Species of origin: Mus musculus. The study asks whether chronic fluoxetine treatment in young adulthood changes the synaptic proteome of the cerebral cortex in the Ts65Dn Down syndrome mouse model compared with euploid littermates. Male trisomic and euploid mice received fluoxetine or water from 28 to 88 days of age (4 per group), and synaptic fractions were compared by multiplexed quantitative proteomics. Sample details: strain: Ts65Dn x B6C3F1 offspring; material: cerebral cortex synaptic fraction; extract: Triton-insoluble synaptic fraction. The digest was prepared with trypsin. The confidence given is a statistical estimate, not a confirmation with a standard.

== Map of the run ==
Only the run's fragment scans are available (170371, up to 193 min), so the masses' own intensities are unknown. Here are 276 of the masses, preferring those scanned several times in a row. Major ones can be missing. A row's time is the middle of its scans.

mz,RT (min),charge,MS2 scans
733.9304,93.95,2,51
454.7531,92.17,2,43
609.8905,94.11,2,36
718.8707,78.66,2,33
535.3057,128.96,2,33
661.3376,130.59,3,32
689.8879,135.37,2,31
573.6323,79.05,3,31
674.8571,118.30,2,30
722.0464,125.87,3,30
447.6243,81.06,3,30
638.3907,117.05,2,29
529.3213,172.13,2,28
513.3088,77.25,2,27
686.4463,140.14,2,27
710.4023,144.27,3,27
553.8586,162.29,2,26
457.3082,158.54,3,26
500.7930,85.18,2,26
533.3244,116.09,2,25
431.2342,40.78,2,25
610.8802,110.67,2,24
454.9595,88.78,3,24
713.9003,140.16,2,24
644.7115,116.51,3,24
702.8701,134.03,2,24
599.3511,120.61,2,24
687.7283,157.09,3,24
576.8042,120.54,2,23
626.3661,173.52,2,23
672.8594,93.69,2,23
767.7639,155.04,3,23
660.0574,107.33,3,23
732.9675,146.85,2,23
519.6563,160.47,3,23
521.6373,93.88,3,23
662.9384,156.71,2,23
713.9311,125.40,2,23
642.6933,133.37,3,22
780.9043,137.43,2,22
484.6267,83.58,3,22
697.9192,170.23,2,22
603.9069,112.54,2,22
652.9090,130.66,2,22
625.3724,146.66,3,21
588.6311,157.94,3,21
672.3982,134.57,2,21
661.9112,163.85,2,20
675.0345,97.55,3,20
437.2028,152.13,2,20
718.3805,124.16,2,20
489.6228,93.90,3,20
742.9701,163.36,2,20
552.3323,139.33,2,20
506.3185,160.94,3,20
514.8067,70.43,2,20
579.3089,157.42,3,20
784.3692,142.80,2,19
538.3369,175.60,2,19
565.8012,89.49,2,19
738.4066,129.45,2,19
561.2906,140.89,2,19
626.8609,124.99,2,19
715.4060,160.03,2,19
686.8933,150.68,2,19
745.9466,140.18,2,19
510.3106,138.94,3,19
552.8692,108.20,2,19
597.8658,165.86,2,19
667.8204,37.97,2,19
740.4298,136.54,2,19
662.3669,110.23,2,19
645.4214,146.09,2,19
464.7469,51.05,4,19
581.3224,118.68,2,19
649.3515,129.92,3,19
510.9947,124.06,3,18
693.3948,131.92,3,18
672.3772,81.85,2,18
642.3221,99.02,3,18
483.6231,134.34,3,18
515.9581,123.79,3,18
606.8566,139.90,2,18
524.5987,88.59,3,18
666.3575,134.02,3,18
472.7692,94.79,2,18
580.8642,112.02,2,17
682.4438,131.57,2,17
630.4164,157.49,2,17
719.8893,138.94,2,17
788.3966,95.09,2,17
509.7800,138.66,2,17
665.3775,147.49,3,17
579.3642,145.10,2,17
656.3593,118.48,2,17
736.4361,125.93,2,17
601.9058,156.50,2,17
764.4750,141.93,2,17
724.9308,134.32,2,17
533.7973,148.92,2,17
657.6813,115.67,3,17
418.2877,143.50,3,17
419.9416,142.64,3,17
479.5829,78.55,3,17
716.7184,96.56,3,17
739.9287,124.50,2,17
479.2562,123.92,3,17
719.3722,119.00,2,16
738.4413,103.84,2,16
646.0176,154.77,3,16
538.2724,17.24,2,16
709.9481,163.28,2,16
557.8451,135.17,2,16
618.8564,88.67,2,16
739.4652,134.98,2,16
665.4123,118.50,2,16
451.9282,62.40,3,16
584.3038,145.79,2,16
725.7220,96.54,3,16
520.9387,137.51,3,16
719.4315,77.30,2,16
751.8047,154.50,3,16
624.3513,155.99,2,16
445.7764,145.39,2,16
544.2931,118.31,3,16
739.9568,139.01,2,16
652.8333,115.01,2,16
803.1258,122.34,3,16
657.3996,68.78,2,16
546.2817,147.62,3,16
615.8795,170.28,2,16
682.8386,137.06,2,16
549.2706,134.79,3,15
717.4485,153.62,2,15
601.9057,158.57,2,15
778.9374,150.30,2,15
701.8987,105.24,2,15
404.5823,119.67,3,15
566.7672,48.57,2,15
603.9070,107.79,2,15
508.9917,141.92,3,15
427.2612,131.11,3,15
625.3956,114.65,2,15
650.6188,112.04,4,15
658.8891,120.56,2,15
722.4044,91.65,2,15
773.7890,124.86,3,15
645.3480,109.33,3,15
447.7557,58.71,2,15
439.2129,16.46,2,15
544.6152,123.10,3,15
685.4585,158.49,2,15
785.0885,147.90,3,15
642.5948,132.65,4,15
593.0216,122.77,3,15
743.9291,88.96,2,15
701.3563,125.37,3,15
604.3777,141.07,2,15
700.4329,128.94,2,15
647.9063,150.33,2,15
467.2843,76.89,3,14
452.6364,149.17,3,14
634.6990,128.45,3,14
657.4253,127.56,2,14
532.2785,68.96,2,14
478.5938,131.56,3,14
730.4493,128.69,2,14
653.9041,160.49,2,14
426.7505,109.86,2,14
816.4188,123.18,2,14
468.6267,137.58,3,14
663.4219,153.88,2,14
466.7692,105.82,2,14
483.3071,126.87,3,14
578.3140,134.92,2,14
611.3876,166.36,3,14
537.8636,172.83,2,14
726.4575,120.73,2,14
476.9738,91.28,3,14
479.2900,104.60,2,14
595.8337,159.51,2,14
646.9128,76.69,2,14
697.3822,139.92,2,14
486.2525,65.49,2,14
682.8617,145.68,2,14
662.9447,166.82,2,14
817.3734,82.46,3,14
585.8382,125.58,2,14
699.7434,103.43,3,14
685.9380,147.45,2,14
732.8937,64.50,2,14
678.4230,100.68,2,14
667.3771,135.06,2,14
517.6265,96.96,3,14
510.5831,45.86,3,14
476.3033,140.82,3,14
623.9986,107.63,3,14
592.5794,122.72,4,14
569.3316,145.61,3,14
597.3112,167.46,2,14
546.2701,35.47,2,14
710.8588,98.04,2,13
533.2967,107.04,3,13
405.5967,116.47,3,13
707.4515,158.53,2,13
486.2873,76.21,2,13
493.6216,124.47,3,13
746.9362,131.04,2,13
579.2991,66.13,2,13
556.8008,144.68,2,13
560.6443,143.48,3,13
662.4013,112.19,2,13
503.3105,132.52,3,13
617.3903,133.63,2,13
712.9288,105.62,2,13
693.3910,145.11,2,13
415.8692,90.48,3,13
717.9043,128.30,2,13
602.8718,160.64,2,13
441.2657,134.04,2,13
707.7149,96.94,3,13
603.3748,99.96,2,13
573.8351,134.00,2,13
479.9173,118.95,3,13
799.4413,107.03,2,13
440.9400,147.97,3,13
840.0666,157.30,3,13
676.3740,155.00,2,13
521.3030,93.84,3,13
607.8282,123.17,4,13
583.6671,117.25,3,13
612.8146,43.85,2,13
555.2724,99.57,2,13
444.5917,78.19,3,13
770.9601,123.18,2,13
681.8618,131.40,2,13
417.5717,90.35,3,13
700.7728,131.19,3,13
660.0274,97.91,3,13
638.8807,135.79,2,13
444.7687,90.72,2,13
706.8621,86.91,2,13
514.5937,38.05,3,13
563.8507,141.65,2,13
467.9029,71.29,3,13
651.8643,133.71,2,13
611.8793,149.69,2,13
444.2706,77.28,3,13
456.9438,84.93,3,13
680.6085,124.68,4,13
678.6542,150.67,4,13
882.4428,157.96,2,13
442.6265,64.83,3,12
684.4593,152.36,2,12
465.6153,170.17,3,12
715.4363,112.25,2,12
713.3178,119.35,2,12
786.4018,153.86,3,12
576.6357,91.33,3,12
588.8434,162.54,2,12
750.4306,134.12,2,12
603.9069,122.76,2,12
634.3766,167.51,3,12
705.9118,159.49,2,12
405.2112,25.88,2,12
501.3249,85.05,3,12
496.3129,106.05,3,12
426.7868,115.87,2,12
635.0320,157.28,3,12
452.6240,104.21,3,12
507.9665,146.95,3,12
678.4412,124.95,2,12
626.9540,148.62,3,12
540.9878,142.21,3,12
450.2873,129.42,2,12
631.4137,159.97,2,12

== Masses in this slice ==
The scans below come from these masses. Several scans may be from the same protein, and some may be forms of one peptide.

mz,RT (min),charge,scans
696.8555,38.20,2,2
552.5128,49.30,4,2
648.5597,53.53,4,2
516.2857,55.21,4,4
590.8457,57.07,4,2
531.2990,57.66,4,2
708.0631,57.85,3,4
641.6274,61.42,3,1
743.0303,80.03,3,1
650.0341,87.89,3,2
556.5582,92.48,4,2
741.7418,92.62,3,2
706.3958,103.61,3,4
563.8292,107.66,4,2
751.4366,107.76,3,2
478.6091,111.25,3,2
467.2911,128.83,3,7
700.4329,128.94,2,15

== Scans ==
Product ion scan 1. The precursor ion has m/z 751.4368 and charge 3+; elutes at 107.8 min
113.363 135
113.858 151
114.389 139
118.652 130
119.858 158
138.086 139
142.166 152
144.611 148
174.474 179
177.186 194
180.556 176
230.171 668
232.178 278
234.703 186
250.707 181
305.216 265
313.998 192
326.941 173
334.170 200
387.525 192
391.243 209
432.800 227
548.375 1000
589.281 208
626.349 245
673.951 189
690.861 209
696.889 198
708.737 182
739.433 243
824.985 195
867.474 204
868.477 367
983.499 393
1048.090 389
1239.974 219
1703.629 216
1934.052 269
Putative peptide: (+304.21)-SSFLEDK(+304.21)STTPK(+304.21) (prob. 0.90)
Source protein: Microtubule-associated protein 1A (Map1a, Q9QYR6)
Assignments: 305.22 cleaved tag, 548.38 y2, 626.35 b3, 739.43 b4, 868.48 b5, 983.50 b6

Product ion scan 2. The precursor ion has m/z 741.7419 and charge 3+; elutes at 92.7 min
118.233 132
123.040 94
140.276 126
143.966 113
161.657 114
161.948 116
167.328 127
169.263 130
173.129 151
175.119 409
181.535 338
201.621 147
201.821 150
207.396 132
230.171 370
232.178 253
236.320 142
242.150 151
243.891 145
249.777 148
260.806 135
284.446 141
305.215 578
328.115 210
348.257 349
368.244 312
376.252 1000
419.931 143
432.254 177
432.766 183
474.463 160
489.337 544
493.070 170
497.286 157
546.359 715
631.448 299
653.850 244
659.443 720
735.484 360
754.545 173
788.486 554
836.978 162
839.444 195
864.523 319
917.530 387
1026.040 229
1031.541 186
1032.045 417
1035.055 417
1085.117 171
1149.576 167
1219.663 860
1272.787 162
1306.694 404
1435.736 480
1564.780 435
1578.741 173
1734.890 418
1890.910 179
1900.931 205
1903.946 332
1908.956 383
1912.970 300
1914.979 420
Putative peptide: (+304.21)-ALGLEESPEEEGK(+304.21)AR (prob. 0.99)
Source protein: Microtubule-associated protein 1A (Map1a, Q9QYR6)
Assignments: 175.12 y1, 305.22 cleaved tag, 348.26 a1, 368.24 y4^2+, 376.25 b1, 432.77 y5^2+, 489.34 b2, 497.29 y6^2+, 546.36 b3, 631.45 a4, 653.85 y9^2+, 659.44 b4, 735.48 y4, 788.49 b5, 839.44 y12^2+, 864.52 y5, 917.53 b6, 1219.66 y8, 1306.69 y9, 1435.74 y10, 1564.78 y11, 1734.89 y13

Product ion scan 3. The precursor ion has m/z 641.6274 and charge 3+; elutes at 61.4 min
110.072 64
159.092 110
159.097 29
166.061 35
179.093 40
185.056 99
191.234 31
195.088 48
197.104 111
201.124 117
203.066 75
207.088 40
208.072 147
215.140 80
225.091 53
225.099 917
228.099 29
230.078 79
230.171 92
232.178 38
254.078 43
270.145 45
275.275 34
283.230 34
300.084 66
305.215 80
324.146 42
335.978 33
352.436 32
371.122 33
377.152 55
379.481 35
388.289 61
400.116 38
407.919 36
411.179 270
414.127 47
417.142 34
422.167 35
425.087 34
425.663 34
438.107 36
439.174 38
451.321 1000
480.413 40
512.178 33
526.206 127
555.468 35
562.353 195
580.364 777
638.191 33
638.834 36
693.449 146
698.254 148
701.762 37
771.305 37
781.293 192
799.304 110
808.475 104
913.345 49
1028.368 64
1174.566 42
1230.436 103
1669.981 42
Putative peptide: SHWDDGTNDSDLEK(+304.21) (prob. 0.99)
Source protein: Microtubule-associated protein 1A (Map1a, Q9QYR6)
Assignments: 110.07 immonium H, 159.09 immonium W, 185.06 int. DS-H2O, 197.10 a2, 203.07 int. DS, 207.09 b2-H2O, 225.10 b2, 230.08 int. ND, 305.22 cleaved tag, 324.15 int. HW, 411.18 b3, 417.14 int. WDD, 439.17 int. HWD, 451.32 y1, 526.21 b4, 562.35 y2-H2O, 580.36 y2, 693.45 y3, 698.25 b6, 771.31 a7, 781.29 b7-H2O, 799.30 b7, 808.48 y4, 913.35 b8, 1028.37 b9, 1230.44 b11

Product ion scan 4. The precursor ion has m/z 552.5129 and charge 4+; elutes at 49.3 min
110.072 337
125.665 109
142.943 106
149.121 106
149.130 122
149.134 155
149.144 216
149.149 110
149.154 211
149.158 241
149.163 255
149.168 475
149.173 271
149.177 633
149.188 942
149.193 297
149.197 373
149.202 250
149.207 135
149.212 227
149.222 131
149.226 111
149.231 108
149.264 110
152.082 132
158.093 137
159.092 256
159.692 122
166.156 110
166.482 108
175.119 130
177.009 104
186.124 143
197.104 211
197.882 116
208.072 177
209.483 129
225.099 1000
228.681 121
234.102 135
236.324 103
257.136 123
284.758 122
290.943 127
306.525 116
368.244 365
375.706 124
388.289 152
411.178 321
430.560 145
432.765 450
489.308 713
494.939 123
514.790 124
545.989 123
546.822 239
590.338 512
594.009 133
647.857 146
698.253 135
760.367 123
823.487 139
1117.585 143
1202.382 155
Against scan 3, the neutral mass is about 284.16 Da heavier. The peaks in common include scan 3's b2, b3 and b6.
Putative peptide: SHWDDGTNDSDLEK(+304.21)GAR (prob. 0.99)
Source protein: Microtubule-associated protein 1A (Map1a, Q9QYR6)
Assignments: 110.07 immonium H, 158.09 y1-NH3, 159.09 immonium W, 175.12 y1, 197.10 a2, 225.10 b2, 368.24 y4^2+, 411.18 b3, 432.77 y5^2+, 489.31 y6^2+, 546.82 y7^2+, 590.34 y8^2+, 647.86 y9^2+, 698.25 b6

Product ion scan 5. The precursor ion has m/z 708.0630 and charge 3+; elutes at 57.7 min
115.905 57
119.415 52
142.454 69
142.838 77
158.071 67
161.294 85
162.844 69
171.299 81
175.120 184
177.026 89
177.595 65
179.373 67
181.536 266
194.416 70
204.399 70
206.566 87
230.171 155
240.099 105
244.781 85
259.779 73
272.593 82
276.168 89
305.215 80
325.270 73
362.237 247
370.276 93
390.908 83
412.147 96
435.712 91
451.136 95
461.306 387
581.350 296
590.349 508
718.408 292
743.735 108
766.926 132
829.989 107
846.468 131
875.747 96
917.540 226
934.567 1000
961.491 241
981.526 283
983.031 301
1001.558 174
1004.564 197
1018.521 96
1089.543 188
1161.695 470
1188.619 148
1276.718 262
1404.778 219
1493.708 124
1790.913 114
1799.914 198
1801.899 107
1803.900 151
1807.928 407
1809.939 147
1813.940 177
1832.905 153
Putative peptide: (+304.21)-GVEQQDGAVPEK(+304.21)TR (prob. 0.99)
Source protein: Microtubule-associated protein 1A (Map1a, Q9QYR6)
Assignments: 175.12 y1, 276.17 y2, 305.22 cleaved tag, 362.24 b1, 461.31 b2, 581.35 y8^2+, 590.35 b3, 718.41 b4, 766.93 y11^2+, 846.47 b5, 917.54 y5-NH3, 934.57 y5, 961.49 b6, 1018.52 b7, 1089.54 b8, 1161.70 y8, 1188.62 b9, 1276.72 y9, 1404.78 y10

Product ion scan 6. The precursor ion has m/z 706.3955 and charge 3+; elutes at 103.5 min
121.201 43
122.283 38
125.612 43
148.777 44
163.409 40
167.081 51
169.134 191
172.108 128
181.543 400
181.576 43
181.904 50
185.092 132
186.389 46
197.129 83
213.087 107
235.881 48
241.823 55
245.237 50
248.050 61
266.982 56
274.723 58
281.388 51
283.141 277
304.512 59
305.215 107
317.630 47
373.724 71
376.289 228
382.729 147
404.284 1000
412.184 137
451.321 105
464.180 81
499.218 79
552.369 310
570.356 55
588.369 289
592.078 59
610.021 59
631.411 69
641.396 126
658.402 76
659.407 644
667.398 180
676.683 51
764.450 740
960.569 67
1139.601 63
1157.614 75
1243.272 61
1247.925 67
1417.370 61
Putative peptide: (+304.21)-VPSAPGQESPVPDTK(+304.21) (prob. 0.99)
Source protein: Microtubule-associated protein 1A (Map1a, Q9QYR6)
Assignments: 167.08 int. PS-H2O, 169.13 int. PV-CO, 185.09 int. PS, 197.13 int. PV, 213.09 int. PD, 283.14 int. PGQ, 305.22 cleaved tag, 373.72 y4-H2O^2+, 376.29 a1, 382.73 y4^2+, 404.28 b1, 412.18 int. PGQE, 451.32 y1, 499.22 int. PGQES, 552.37 y2, 570.36 b3-H2O, 588.37 b3, 631.41 a4, 641.40 b4-H2O, 659.41 b4, 667.40 y3, 764.45 y4, 960.57 y6, 1139.60 b9-H2O, 1157.61 b9

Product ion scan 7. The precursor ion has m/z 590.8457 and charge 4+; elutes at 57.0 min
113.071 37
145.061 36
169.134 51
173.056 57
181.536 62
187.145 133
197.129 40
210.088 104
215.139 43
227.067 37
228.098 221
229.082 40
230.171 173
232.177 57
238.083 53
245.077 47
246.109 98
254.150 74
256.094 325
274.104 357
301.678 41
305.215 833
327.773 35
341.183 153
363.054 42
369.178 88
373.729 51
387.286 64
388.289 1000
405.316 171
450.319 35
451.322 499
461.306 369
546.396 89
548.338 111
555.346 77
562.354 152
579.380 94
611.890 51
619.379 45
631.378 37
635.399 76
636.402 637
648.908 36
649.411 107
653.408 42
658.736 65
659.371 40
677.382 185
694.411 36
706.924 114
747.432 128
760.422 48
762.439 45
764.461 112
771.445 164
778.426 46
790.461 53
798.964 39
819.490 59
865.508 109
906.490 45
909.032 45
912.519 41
Putative peptide: DGTLK(+304.21)EDK(+304.21)TQGQK(+304.21) (prob. 0.99)
Source protein: Microtubule-associated protein 1A (Map1a, Q9QYR6)
Assignments: 145.06 a2, 173.06 b2, 246.11 a3, 256.09 b3-H2O, 274.10 b3, 305.22 cleaved tag, 369.18 b4-H2O, 451.32 y1, 562.35 y2-NH3, 579.38 y2, 619.38 y3-NH3, 636.40 y3, 649.41 y6^2+, 658.74 y9^3+, 659.37 int. K(+304.21)ED-H2O, 677.38 int. K(+304.21)ED, 706.92 y7^2+, 747.43 y4-NH3, 762.44 y8-H2O^2+, 764.46 y4, 771.45 y8^2+, 778.43 int. EDK(+304.21)T, 790.46 int. LK(+304.21)ED, 798.96 b9^2+, 819.49 b5, 865.51 y5

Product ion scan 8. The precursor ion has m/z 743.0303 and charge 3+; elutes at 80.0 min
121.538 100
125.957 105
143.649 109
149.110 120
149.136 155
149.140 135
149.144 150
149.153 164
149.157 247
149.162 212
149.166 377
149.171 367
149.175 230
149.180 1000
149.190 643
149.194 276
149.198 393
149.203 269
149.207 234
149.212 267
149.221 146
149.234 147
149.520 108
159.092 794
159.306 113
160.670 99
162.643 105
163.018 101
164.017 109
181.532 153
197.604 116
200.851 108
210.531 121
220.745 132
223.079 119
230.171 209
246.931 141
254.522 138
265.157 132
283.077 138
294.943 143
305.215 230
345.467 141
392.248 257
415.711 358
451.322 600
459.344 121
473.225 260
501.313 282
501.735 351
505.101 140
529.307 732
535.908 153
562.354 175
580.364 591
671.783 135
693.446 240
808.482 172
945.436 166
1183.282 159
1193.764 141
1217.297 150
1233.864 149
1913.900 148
Against scan 3, this peptide measures about 304.21 Da heavier. Recurring here: scan 3's y1, y2, y3 and y4. Moved by the same mass: scan 3's b2 to 529.31.
Putative peptide: (+304.21)-SHWDDGTNDSDLEK(+304.21) (prob. 0.99)
Source protein: Microtubule-associated protein 1A (Map1a, Q9QYR6)
Assignments: 159.09 immonium W, 265.16 b2^2+, 305.22 cleaved tag, 392.25 b1, 415.71 b4^2+, 451.32 y1, 473.23 b5^2+, 501.31 a2, 501.74 b6^2+, 529.31 b2, 562.35 y2-H2O, 580.36 y2, 693.45 y3, 808.48 y4, 945.44 b5

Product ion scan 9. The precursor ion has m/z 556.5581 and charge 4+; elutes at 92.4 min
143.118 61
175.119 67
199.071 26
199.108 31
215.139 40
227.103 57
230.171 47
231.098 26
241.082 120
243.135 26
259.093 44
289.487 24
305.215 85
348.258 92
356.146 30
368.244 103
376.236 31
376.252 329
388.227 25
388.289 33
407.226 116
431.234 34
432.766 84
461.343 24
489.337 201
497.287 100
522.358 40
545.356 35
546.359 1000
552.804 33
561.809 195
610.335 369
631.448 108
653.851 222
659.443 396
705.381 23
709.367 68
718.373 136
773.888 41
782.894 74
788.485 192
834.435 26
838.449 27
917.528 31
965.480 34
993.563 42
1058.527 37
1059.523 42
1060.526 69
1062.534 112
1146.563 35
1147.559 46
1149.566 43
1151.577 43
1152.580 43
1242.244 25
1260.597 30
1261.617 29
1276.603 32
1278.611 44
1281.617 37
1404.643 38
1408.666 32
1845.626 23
The same neutral mass as scan 2, in a different charge state and at about the same time. Recurring here: scan 2's b4, b5, b6, y1, y4^2+, y5^2+, y6^2+ and y9^2+.
Putative peptide: (+304.21)-ALGLEESPEEEGK(+304.21)AR (prob. 0.99)
Source protein: Microtubule-associated protein 1A (Map1a, Q9QYR6)
Assignments: 175.12 y1, 199.11 int. PE-CO, 215.14 int. LE-CO, 227.10 int. PE, 231.10 int. EE-CO, 241.08 int. EE-H2O, 243.14 int. LE, 259.09 int. EE, 305.22 cleaved tag, 348.26 a1, 356.15 int. PEE, 368.24 y4^2+, 376.25 b1, 407.23 y8^3+, 432.77 y5^2+, 461.34 a2, 489.34 b2, 497.29 y6^2+, 546.36 b3, 552.80 y7-H2O^2+, 561.81 y7^2+, 610.34 y8^2+, 631.45 a4, 653.85 y9^2+, 659.44 b4, 709.37 y10-H2O^2+, 718.37 y10^2+, 773.89 y11-H2O^2+, 782.89 y11^2+, 788.49 b5, 917.53 b6, 993.56 y6

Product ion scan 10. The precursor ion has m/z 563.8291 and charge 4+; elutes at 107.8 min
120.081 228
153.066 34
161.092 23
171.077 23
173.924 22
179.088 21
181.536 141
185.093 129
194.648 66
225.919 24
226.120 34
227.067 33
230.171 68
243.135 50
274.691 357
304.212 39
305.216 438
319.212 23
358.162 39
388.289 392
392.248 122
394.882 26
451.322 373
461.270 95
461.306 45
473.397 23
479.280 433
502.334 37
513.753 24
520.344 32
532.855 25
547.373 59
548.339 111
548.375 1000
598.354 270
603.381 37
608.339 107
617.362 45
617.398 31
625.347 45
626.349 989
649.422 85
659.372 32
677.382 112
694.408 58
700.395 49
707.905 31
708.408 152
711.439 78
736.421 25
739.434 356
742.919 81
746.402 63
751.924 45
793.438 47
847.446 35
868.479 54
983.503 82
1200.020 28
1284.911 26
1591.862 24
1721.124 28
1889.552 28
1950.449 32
The same neutral mass as scan 1, at another charge and at about the same time. Shared peaks include that scan's b3, b4, b5, b6 and y2.
Putative peptide: (+304.21)-SSFLEDK(+304.21)STTPK(+304.21) (prob. 0.99)
Source protein: Microtubule-associated protein 1A (Map1a, Q9QYR6)
Assignments: 120.08 immonium F, 243.14 int. LE, 274.69 y2^2+, 305.22 cleaved tag, 358.16 int. LED, 392.25 b1, 451.32 y1, 461.27 b2-H2O, 479.28 b2, 502.33 int. K(+304.21)S-H2O, 520.34 int. K(+304.21)S, 548.34 int. DK(+304.21), 548.38 y2, 598.35 a3, 608.34 b3-H2O, 626.35 b3, 649.42 y3, 659.37 int. EDK(+304.21)-H2O, 677.38 int. EDK(+304.21), 708.41 b7^2+, 711.44 a4, 736.42 int. DK(+304.21)ST, 739.43 b4, 742.92 b8-H2O^2+, 751.92 b8^2+, 793.44 b9-H2O^2+, 868.48 b5, 983.50 b6

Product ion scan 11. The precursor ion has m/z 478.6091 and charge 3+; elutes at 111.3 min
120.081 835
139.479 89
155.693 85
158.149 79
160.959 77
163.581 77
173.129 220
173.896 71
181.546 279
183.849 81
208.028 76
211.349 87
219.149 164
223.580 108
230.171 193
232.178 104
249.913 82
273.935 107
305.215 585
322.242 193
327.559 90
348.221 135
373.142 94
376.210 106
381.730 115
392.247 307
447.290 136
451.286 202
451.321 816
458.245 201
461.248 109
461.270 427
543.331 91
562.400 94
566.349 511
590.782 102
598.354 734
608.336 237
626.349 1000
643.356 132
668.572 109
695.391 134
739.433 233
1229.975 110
Compared with scan 10, this peptide measures about 818.48 Da lighter. Recurring here: scan 10's b1, b3, b4 and y1.
Putative peptide: (+304.21)-SSFLEDK(+304.21) (prob. 0.95)
Source protein: Microtubule-associated protein 1A (Map1a, Q9QYR6)
Assignments: 120.08 immonium F, 305.22 cleaved tag, 392.25 b1, 451.29 a2, 451.32 y1, 461.27 b2-H2O, 566.35 y2, 598.35 a3, 608.34 b3-H2O, 626.35 b3, 695.39 y3, 739.43 b4

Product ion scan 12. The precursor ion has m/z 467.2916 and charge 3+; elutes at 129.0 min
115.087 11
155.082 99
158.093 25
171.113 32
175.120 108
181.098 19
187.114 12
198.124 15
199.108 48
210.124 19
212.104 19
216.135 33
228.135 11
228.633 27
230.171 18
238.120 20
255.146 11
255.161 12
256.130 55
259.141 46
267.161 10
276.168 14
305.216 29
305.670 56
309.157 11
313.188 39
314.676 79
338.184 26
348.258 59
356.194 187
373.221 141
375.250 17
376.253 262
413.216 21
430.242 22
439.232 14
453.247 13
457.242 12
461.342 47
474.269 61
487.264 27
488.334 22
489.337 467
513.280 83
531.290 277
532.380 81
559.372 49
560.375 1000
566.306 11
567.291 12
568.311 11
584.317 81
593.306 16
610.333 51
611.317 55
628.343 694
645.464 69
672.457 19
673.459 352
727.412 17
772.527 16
Putative peptide: (+304.21)-ALALVPGTPTR (prob. 0.99)
Source protein: Microtubule-associated protein 1A (Map1a, Q9QYR6)
Assignments: 155.08 int. PG, 158.09 y1-NH3, 171.11 int. TP-CO, 175.12 y1, 181.10 int. TP-H2O, 187.11 y3^2+, 199.11 int. TP, 228.63 y4-H2O^2+, 238.12 int. PGT-H2O, 256.13 int. PGT, 259.14 y2-NH3, 276.17 y2, 305.22 cleaved tag, 305.67 y6-H2O^2+, 314.68 y6^2+, 348.26 a1, 356.19 y3-NH3, 373.22 y3, 376.25 b1, 457.24 y4-NH3, 461.34 a2, 474.27 y4, 489.34 b2, 513.28 y5-H2O, 531.29 y5, 532.38 a3, 560.38 b3, 610.33 y6-H2O, 611.32 y6-NH3, 628.34 y6, 645.46 a4, 673.46 b4, 727.41 y7, 772.53 b5

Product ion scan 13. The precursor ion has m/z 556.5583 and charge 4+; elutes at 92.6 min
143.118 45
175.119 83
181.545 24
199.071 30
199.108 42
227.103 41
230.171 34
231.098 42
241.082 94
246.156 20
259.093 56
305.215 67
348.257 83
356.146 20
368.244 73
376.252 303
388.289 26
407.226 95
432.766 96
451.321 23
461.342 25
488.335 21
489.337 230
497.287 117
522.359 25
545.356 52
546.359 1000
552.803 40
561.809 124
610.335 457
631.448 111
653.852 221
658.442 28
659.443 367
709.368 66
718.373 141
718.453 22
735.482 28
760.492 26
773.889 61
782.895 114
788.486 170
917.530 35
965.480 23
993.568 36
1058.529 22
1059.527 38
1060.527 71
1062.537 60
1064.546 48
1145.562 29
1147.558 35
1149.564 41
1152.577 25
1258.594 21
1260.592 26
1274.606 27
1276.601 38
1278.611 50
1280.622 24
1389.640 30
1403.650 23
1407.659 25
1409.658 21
Same neutral mass as scan 2, at another charge and at about the same time. Shared peaks include that scan's b5, b6, y1, y4, y4^2+, y5^2+, y6^2+ and y9^2+.
Putative peptide: (+304.21)-ALGLEESPEEEGK(+304.21)AR (prob. 0.99)
Source protein: Microtubule-associated protein 1A (Map1a, Q9QYR6)
Assignments: 175.12 y1, 199.11 int. PE-CO, 227.10 int. PE, 231.10 int. EE-CO, 241.08 int. EE-H2O, 246.16 y2, 259.09 int. EE, 305.22 cleaved tag, 348.26 a1, 356.15 int. PEE, 368.24 y4^2+, 376.25 b1, 407.23 y8^3+, 432.77 y5^2+, 461.34 a2, 489.34 b2, 497.29 y6^2+, 546.36 b3, 552.80 y7-H2O^2+, 561.81 y7^2+, 610.34 y8^2+, 631.45 a4, 653.85 y9^2+, 659.44 b4, 709.37 y10-H2O^2+, 718.37 y10^2+, 718.45 y4-NH3, 735.48 y4, 760.49 a5, 773.89 y11-H2O^2+, 782.90 y11^2+, 788.49 b5, 917.53 b6, 993.57 y6

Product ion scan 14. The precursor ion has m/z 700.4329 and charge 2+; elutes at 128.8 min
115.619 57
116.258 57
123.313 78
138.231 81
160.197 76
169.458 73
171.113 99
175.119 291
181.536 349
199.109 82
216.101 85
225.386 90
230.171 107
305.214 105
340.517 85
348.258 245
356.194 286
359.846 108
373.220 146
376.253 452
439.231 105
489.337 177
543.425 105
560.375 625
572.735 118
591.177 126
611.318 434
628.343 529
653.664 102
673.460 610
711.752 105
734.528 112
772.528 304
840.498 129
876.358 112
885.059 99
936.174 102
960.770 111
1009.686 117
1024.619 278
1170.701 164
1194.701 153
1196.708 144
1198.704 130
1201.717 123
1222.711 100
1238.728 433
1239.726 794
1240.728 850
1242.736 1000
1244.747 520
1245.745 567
Same neutral mass as scan 12, in a different charge state and at about the same time. The peaks in common include that scan's b1, b2, b3, b4, b5, y1, y3 and y6.
Putative peptide: (+304.21)-ALALVPGTPTR (prob. 0.99)
Source protein: Microtubule-associated protein 1A (Map1a, Q9QYR6)
Assignments: 175.12 y1, 305.21 cleaved tag, 348.26 a1, 356.19 y3-NH3, 373.22 y3, 376.25 b1, 489.34 b2, 560.38 b3, 611.32 y6-NH3, 628.34 y6, 673.46 b4, 772.53 b5, 840.50 y8, 1024.62 y10

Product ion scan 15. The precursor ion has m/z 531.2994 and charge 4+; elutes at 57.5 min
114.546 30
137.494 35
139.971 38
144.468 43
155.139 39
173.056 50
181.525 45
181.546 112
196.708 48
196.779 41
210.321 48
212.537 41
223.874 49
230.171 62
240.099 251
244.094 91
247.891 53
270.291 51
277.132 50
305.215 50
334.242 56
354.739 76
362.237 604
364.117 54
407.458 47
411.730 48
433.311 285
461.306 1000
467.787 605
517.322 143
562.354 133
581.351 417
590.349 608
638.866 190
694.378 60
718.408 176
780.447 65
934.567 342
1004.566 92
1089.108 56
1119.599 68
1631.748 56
Same neutral mass as scan 5, at another charge and at about the same time. Recurring here: that scan's b1, b2, b3, b4, y5 and y8^2+.
Putative peptide: (+304.21)-GVEQQDGAVPEK(+304.21)TR (prob. 0.99)
Source protein: Microtubule-associated protein 1A (Map1a, Q9QYR6)
Assignments: 173.06 int. DG, 244.09 int. QD, 305.22 cleaved tag, 334.24 a1, 354.74 y3^2+, 362.24 b1, 433.31 a2, 461.31 b2, 467.79 y5^2+, 517.32 y6^2+, 562.35 a3, 581.35 y8^2+, 590.35 b3, 638.87 y9^2+, 694.38 y10-NH3^2+, 718.41 b4, 934.57 y5

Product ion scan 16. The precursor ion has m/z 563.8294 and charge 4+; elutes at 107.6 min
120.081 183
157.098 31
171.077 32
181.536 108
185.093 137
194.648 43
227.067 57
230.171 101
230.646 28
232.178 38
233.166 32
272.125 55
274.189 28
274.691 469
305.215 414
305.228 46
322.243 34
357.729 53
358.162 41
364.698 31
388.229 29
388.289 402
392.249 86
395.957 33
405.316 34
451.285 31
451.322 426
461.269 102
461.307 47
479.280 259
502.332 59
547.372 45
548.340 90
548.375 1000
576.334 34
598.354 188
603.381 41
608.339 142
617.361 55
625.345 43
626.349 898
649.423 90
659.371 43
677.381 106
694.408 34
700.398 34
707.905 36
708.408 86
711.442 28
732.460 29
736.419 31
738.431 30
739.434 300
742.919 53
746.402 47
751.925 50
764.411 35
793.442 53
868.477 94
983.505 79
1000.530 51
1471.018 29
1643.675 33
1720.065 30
Same neutral mass as scan 1, in a different charge state and at about the same time. Recurring here: scan 1's b3, b4, b5, b6 and y2.
Putative peptide: (+304.21)-SSFLEDK(+304.21)STTPK(+304.21) (prob. 0.99)
Source protein: Microtubule-associated protein 1A (Map1a, Q9QYR6)
Assignments: 120.08 immonium F, 274.69 y2^2+, 305.22 cleaved tag, 358.16 int. LED, 392.25 b1, 451.29 a2, 451.32 y1, 461.27 b2-H2O, 479.28 b2, 548.34 int. DK(+304.21), 548.38 y2, 598.35 a3, 608.34 b3-H2O, 626.35 b3, 649.42 y3, 659.37 int. EDK(+304.21)-H2O, 677.38 int. EDK(+304.21), 708.41 b7^2+, 711.44 a4, 732.46 y4-H2O, 736.42 int. DK(+304.21)ST, 739.43 b4, 742.92 b8-H2O^2+, 751.93 b8^2+, 764.41 int. EDK(+304.21)S, 793.44 b9-H2O^2+, 868.48 b5, 983.51 b6

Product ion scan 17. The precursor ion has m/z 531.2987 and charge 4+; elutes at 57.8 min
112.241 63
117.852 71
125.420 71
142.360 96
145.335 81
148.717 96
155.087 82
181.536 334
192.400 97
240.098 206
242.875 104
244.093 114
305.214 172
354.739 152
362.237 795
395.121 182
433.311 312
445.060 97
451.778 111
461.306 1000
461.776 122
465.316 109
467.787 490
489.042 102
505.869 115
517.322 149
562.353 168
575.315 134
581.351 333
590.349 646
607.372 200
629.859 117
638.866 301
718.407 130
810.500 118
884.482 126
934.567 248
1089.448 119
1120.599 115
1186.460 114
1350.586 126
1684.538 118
The same neutral mass as scan 5, in a different charge state and at about the same time. The peaks in common include that scan's b1, b2, b3, b4, y5 and y8^2+.
Putative peptide: (+304.21)-GVEQQDGAVPEK(+304.21)TR (prob. 0.99)
Source protein: Microtubule-associated protein 1A (Map1a, Q9QYR6)
Assignments: 244.09 int. QD, 305.21 cleaved tag, 354.74 y3^2+, 362.24 b1, 433.31 a2, 461.31 b2, 467.79 y5^2+, 517.32 y6^2+, 562.35 a3, 581.35 y8^2+, 590.35 b3, 629.86 y9-H2O^2+, 638.87 y9^2+, 718.41 b4, 934.57 y5

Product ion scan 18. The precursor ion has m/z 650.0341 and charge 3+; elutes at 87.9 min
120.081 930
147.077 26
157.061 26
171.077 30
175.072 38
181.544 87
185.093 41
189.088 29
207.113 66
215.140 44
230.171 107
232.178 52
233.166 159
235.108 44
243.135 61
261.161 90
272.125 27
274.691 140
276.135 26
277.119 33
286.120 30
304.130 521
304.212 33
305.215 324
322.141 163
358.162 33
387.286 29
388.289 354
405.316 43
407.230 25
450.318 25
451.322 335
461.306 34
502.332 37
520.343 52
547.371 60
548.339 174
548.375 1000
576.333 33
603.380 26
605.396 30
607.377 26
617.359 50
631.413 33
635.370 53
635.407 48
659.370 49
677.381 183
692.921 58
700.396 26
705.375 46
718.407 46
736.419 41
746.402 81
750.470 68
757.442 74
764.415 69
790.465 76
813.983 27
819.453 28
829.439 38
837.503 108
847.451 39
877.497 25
Compared with scan 10, this peptide measures about 304.21 Da lighter. Shared peaks include scan 10's y1, y2 and y2^2+. Shifted by that mass: that scan's b2 to 175.07, b3 to 322.14.
Putative peptide: SSFLEDK(+304.21)STTPK(+304.21) (prob. 0.99)
Source protein: Microtubule-associated protein 1A (Map1a, Q9QYR6)
Assignments: 120.08 immonium F, 147.08 a2, 157.06 b2-H2O, 171.08 int. ST-H2O, 175.07 b2, 189.09 int. ST, 207.11 int. SF-CO, 215.14 int. LE-CO, 233.17 int. FL-CO, 235.11 int. SF, 243.14 int. LE, 261.16 int. FL, 274.69 y2^2+, 304.13 b3-H2O, 305.22 cleaved tag, 322.14 b3, 358.16 int. LED, 451.32 y1, 502.33 int. K(+304.21)S-H2O, 520.34 int. K(+304.21)S, 548.34 int. DK(+304.21), 548.38 y2, 617.36 int. DK(+304.21)S-H2O, 631.41 y3-H2O, 635.37 int. DK(+304.21)S, 635.41 y6^2+, 659.37 int. EDK(+304.21)-H2O, 677.38 int. EDK(+304.21), 692.92 y7^2+, 736.42 int. DK(+304.21)ST, 750.47 y4, 757.44 y8^2+, 764.42 int. EDK(+304.21)S, 790.47 int. LEDK(+304.21), 813.98 y9^2+, 837.50 y5

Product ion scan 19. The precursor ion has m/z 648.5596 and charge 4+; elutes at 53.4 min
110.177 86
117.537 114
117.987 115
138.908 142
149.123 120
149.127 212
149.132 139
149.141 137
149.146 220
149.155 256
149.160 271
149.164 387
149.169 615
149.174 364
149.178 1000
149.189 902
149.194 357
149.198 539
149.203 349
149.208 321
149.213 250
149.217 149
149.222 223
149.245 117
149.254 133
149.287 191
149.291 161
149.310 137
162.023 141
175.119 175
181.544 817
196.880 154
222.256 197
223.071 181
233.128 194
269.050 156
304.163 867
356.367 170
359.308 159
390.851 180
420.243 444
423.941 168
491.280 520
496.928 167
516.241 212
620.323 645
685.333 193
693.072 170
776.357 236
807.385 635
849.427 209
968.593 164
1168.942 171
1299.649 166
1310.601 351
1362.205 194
Putative peptide: (+304.21)-DAEQTEPEQREPTPYPDER (prob. 0.95)
Source protein: Microtubule-associated protein 1A (Map1a, Q9QYR6)
Assignments: 175.12 y1, 304.16 y2, 420.24 b1, 491.28 b2, 516.24 y4, 620.32 b3, 685.33 y11-H2O^2+, 776.36 y6, 807.39 y13^2+, 849.43 b5

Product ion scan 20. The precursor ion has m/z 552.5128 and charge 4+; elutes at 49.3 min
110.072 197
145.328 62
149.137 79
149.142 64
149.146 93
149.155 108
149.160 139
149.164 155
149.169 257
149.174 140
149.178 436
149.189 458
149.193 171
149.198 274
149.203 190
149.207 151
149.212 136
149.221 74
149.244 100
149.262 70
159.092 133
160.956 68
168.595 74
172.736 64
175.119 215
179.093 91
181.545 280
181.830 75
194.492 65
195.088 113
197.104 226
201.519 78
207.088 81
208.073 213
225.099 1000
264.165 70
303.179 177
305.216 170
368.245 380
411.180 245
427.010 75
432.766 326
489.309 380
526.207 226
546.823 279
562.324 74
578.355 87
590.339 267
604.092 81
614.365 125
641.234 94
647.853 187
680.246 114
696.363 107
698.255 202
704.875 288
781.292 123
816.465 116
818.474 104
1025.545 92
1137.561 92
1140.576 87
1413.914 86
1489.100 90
Same precursor as scan 4 and at about the same time. Shared peaks include scan 4's b6, y1, y4^2+, y5^2+, y6^2+, y7^2+, y8^2+ and y9^2+.
Putative peptide: SHWDDGTNDSDLEK(+304.21)GAR (prob. 0.99)
Source protein: Microtubule-associated protein 1A (Map1a, Q9QYR6)
Assignments: 110.07 immonium H, 159.09 immonium W, 175.12 y1, 197.10 a2, 207.09 b2-H2O, 225.10 b2, 303.18 y3, 305.22 cleaved tag, 368.25 y4^2+, 411.18 b3, 432.77 y5^2+, 489.31 y6^2+, 526.21 b4, 546.82 y7^2+, 590.34 y8^2+, 641.23 b5, 647.85 y9^2+, 680.25 b6-H2O, 696.36 y10-NH3^2+, 698.26 b6, 704.88 y10^2+, 781.29 b7-H2O

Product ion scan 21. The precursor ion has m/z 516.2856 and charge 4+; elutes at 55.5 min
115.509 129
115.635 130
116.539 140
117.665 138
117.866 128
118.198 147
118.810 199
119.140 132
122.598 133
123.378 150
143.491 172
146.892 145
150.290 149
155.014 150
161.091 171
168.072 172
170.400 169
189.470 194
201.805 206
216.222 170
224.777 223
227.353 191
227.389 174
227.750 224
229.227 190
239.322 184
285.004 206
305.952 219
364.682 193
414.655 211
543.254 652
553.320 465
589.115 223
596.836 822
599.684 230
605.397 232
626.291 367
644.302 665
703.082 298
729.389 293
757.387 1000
Putative peptide: SSRPDTLLSSEQRPGK(+304.21) (prob. 0.90)
Source protein: Microtubule-associated protein 1A (Map1a, Q9QYR6)
Assignments: 543.25 b5, 553.32 y7^2+, 596.84 y8^2+, 605.40 y3, 626.29 b6-H2O, 644.30 b6, 729.39 a7, 757.39 b7

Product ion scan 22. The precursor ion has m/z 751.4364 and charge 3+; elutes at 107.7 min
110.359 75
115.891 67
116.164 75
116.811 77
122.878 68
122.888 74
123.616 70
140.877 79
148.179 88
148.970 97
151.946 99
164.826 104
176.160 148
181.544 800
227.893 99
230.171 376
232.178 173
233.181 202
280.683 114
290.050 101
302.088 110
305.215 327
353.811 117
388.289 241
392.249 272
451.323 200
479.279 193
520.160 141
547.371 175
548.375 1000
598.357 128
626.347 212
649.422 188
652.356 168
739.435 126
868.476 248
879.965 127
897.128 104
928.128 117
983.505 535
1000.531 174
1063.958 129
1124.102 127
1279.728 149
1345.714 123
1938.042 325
Same neutral mass as scan 10, at another charge and at about the same time. The peaks in common include that scan's b2, b3, b4, b5, b6, y1, y2 and y3.
Putative peptide: (+304.21)-SSFLEDK(+304.21)STTPK(+304.21) (prob. 0.99)
Source protein: Microtubule-associated protein 1A (Map1a, Q9QYR6)
Assignments: 305.22 cleaved tag, 392.25 b1, 451.32 y1, 479.28 b2, 548.38 y2, 598.36 a3, 626.35 b3, 649.42 y3, 739.44 b4, 868.48 b5, 983.51 b6

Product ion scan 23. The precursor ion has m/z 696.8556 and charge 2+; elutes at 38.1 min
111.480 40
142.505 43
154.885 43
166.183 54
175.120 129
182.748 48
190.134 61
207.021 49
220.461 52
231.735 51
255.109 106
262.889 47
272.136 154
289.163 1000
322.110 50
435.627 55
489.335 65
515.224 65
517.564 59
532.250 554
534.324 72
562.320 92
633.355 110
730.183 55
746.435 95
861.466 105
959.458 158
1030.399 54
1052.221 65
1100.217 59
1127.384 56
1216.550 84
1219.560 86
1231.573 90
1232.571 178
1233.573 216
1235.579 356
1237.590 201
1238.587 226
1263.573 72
Putative peptide: (+304.21)-EGAALDQDNR (prob. 0.99)
Source protein: Microtubule-associated protein 1A (Map1a, Q9QYR6)
Assignments: 175.12 y1, 272.14 y2-NH3, 289.16 y2, 515.22 y4-NH3, 532.25 y4, 534.32 a3, 562.32 b3, 633.36 b4, 746.44 b5, 861.47 b6, 959.46 y9

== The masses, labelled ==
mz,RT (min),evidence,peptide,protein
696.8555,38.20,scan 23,(+304.21)-EGAALDQDNR,Map1a
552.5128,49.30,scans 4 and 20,SHWDDGTNDSDLEK(+304.21)GAR,Map1a
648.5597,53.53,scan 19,(+304.21)-DAEQTEPEQREPTPYPDER,Map1a
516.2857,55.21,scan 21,SSRPDTLLSSEQRPGK(+304.21),Map1a
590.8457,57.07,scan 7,DGTLK(+304.21)EDK(+304.21)TQGQK(+304.21),Map1a
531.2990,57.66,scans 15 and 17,(+304.21)-GVEQQDGAVPEK(+304.21)TR,Map1a
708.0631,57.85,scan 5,(+304.21)-GVEQQDGAVPEK(+304.21)TR,Map1a
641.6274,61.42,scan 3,SHWDDGTNDSDLEK(+304.21),Map1a
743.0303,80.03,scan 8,(+304.21)-SHWDDGTNDSDLEK(+304.21),Map1a
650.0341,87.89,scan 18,SSFLEDK(+304.21)STTPK(+304.21),Map1a
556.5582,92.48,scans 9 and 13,(+304.21)-ALGLEESPEEEGK(+304.21)AR,Map1a
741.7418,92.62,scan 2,(+304.21)-ALGLEESPEEEGK(+304.21)AR,Map1a
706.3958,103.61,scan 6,(+304.21)-VPSAPGQESPVPDTK(+304.21),Map1a
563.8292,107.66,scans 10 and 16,(+304.21)-SSFLEDK(+304.21)STTPK(+304.21),Map1a
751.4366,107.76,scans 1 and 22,(+304.21)-SSFLEDK(+304.21)STTPK(+304.21),Map1a
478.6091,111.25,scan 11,(+304.21)-SSFLEDK(+304.21),Map1a
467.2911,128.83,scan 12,(+304.21)-ALALVPGTPTR,Map1a
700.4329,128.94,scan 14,(+304.21)-ALALVPGTPTR,Map1a

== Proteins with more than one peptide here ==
- Scans 1, 2, 3, 4, 5, 6, 7, 8, 9, 10, 11, 12, 13, 14, 15, 16, 17, 18, 19, 20, 21, 22 and 23: 12 peptides of Microtubule-associated protein 1A (Map1a, Q9QYR6). These scans cover residues 1533-1542, 1548-1572, 1586-1614, 1781-1795, 1916-1934, 2073-2089, 2175-2185 and 2378-2393 of its 2776 residues.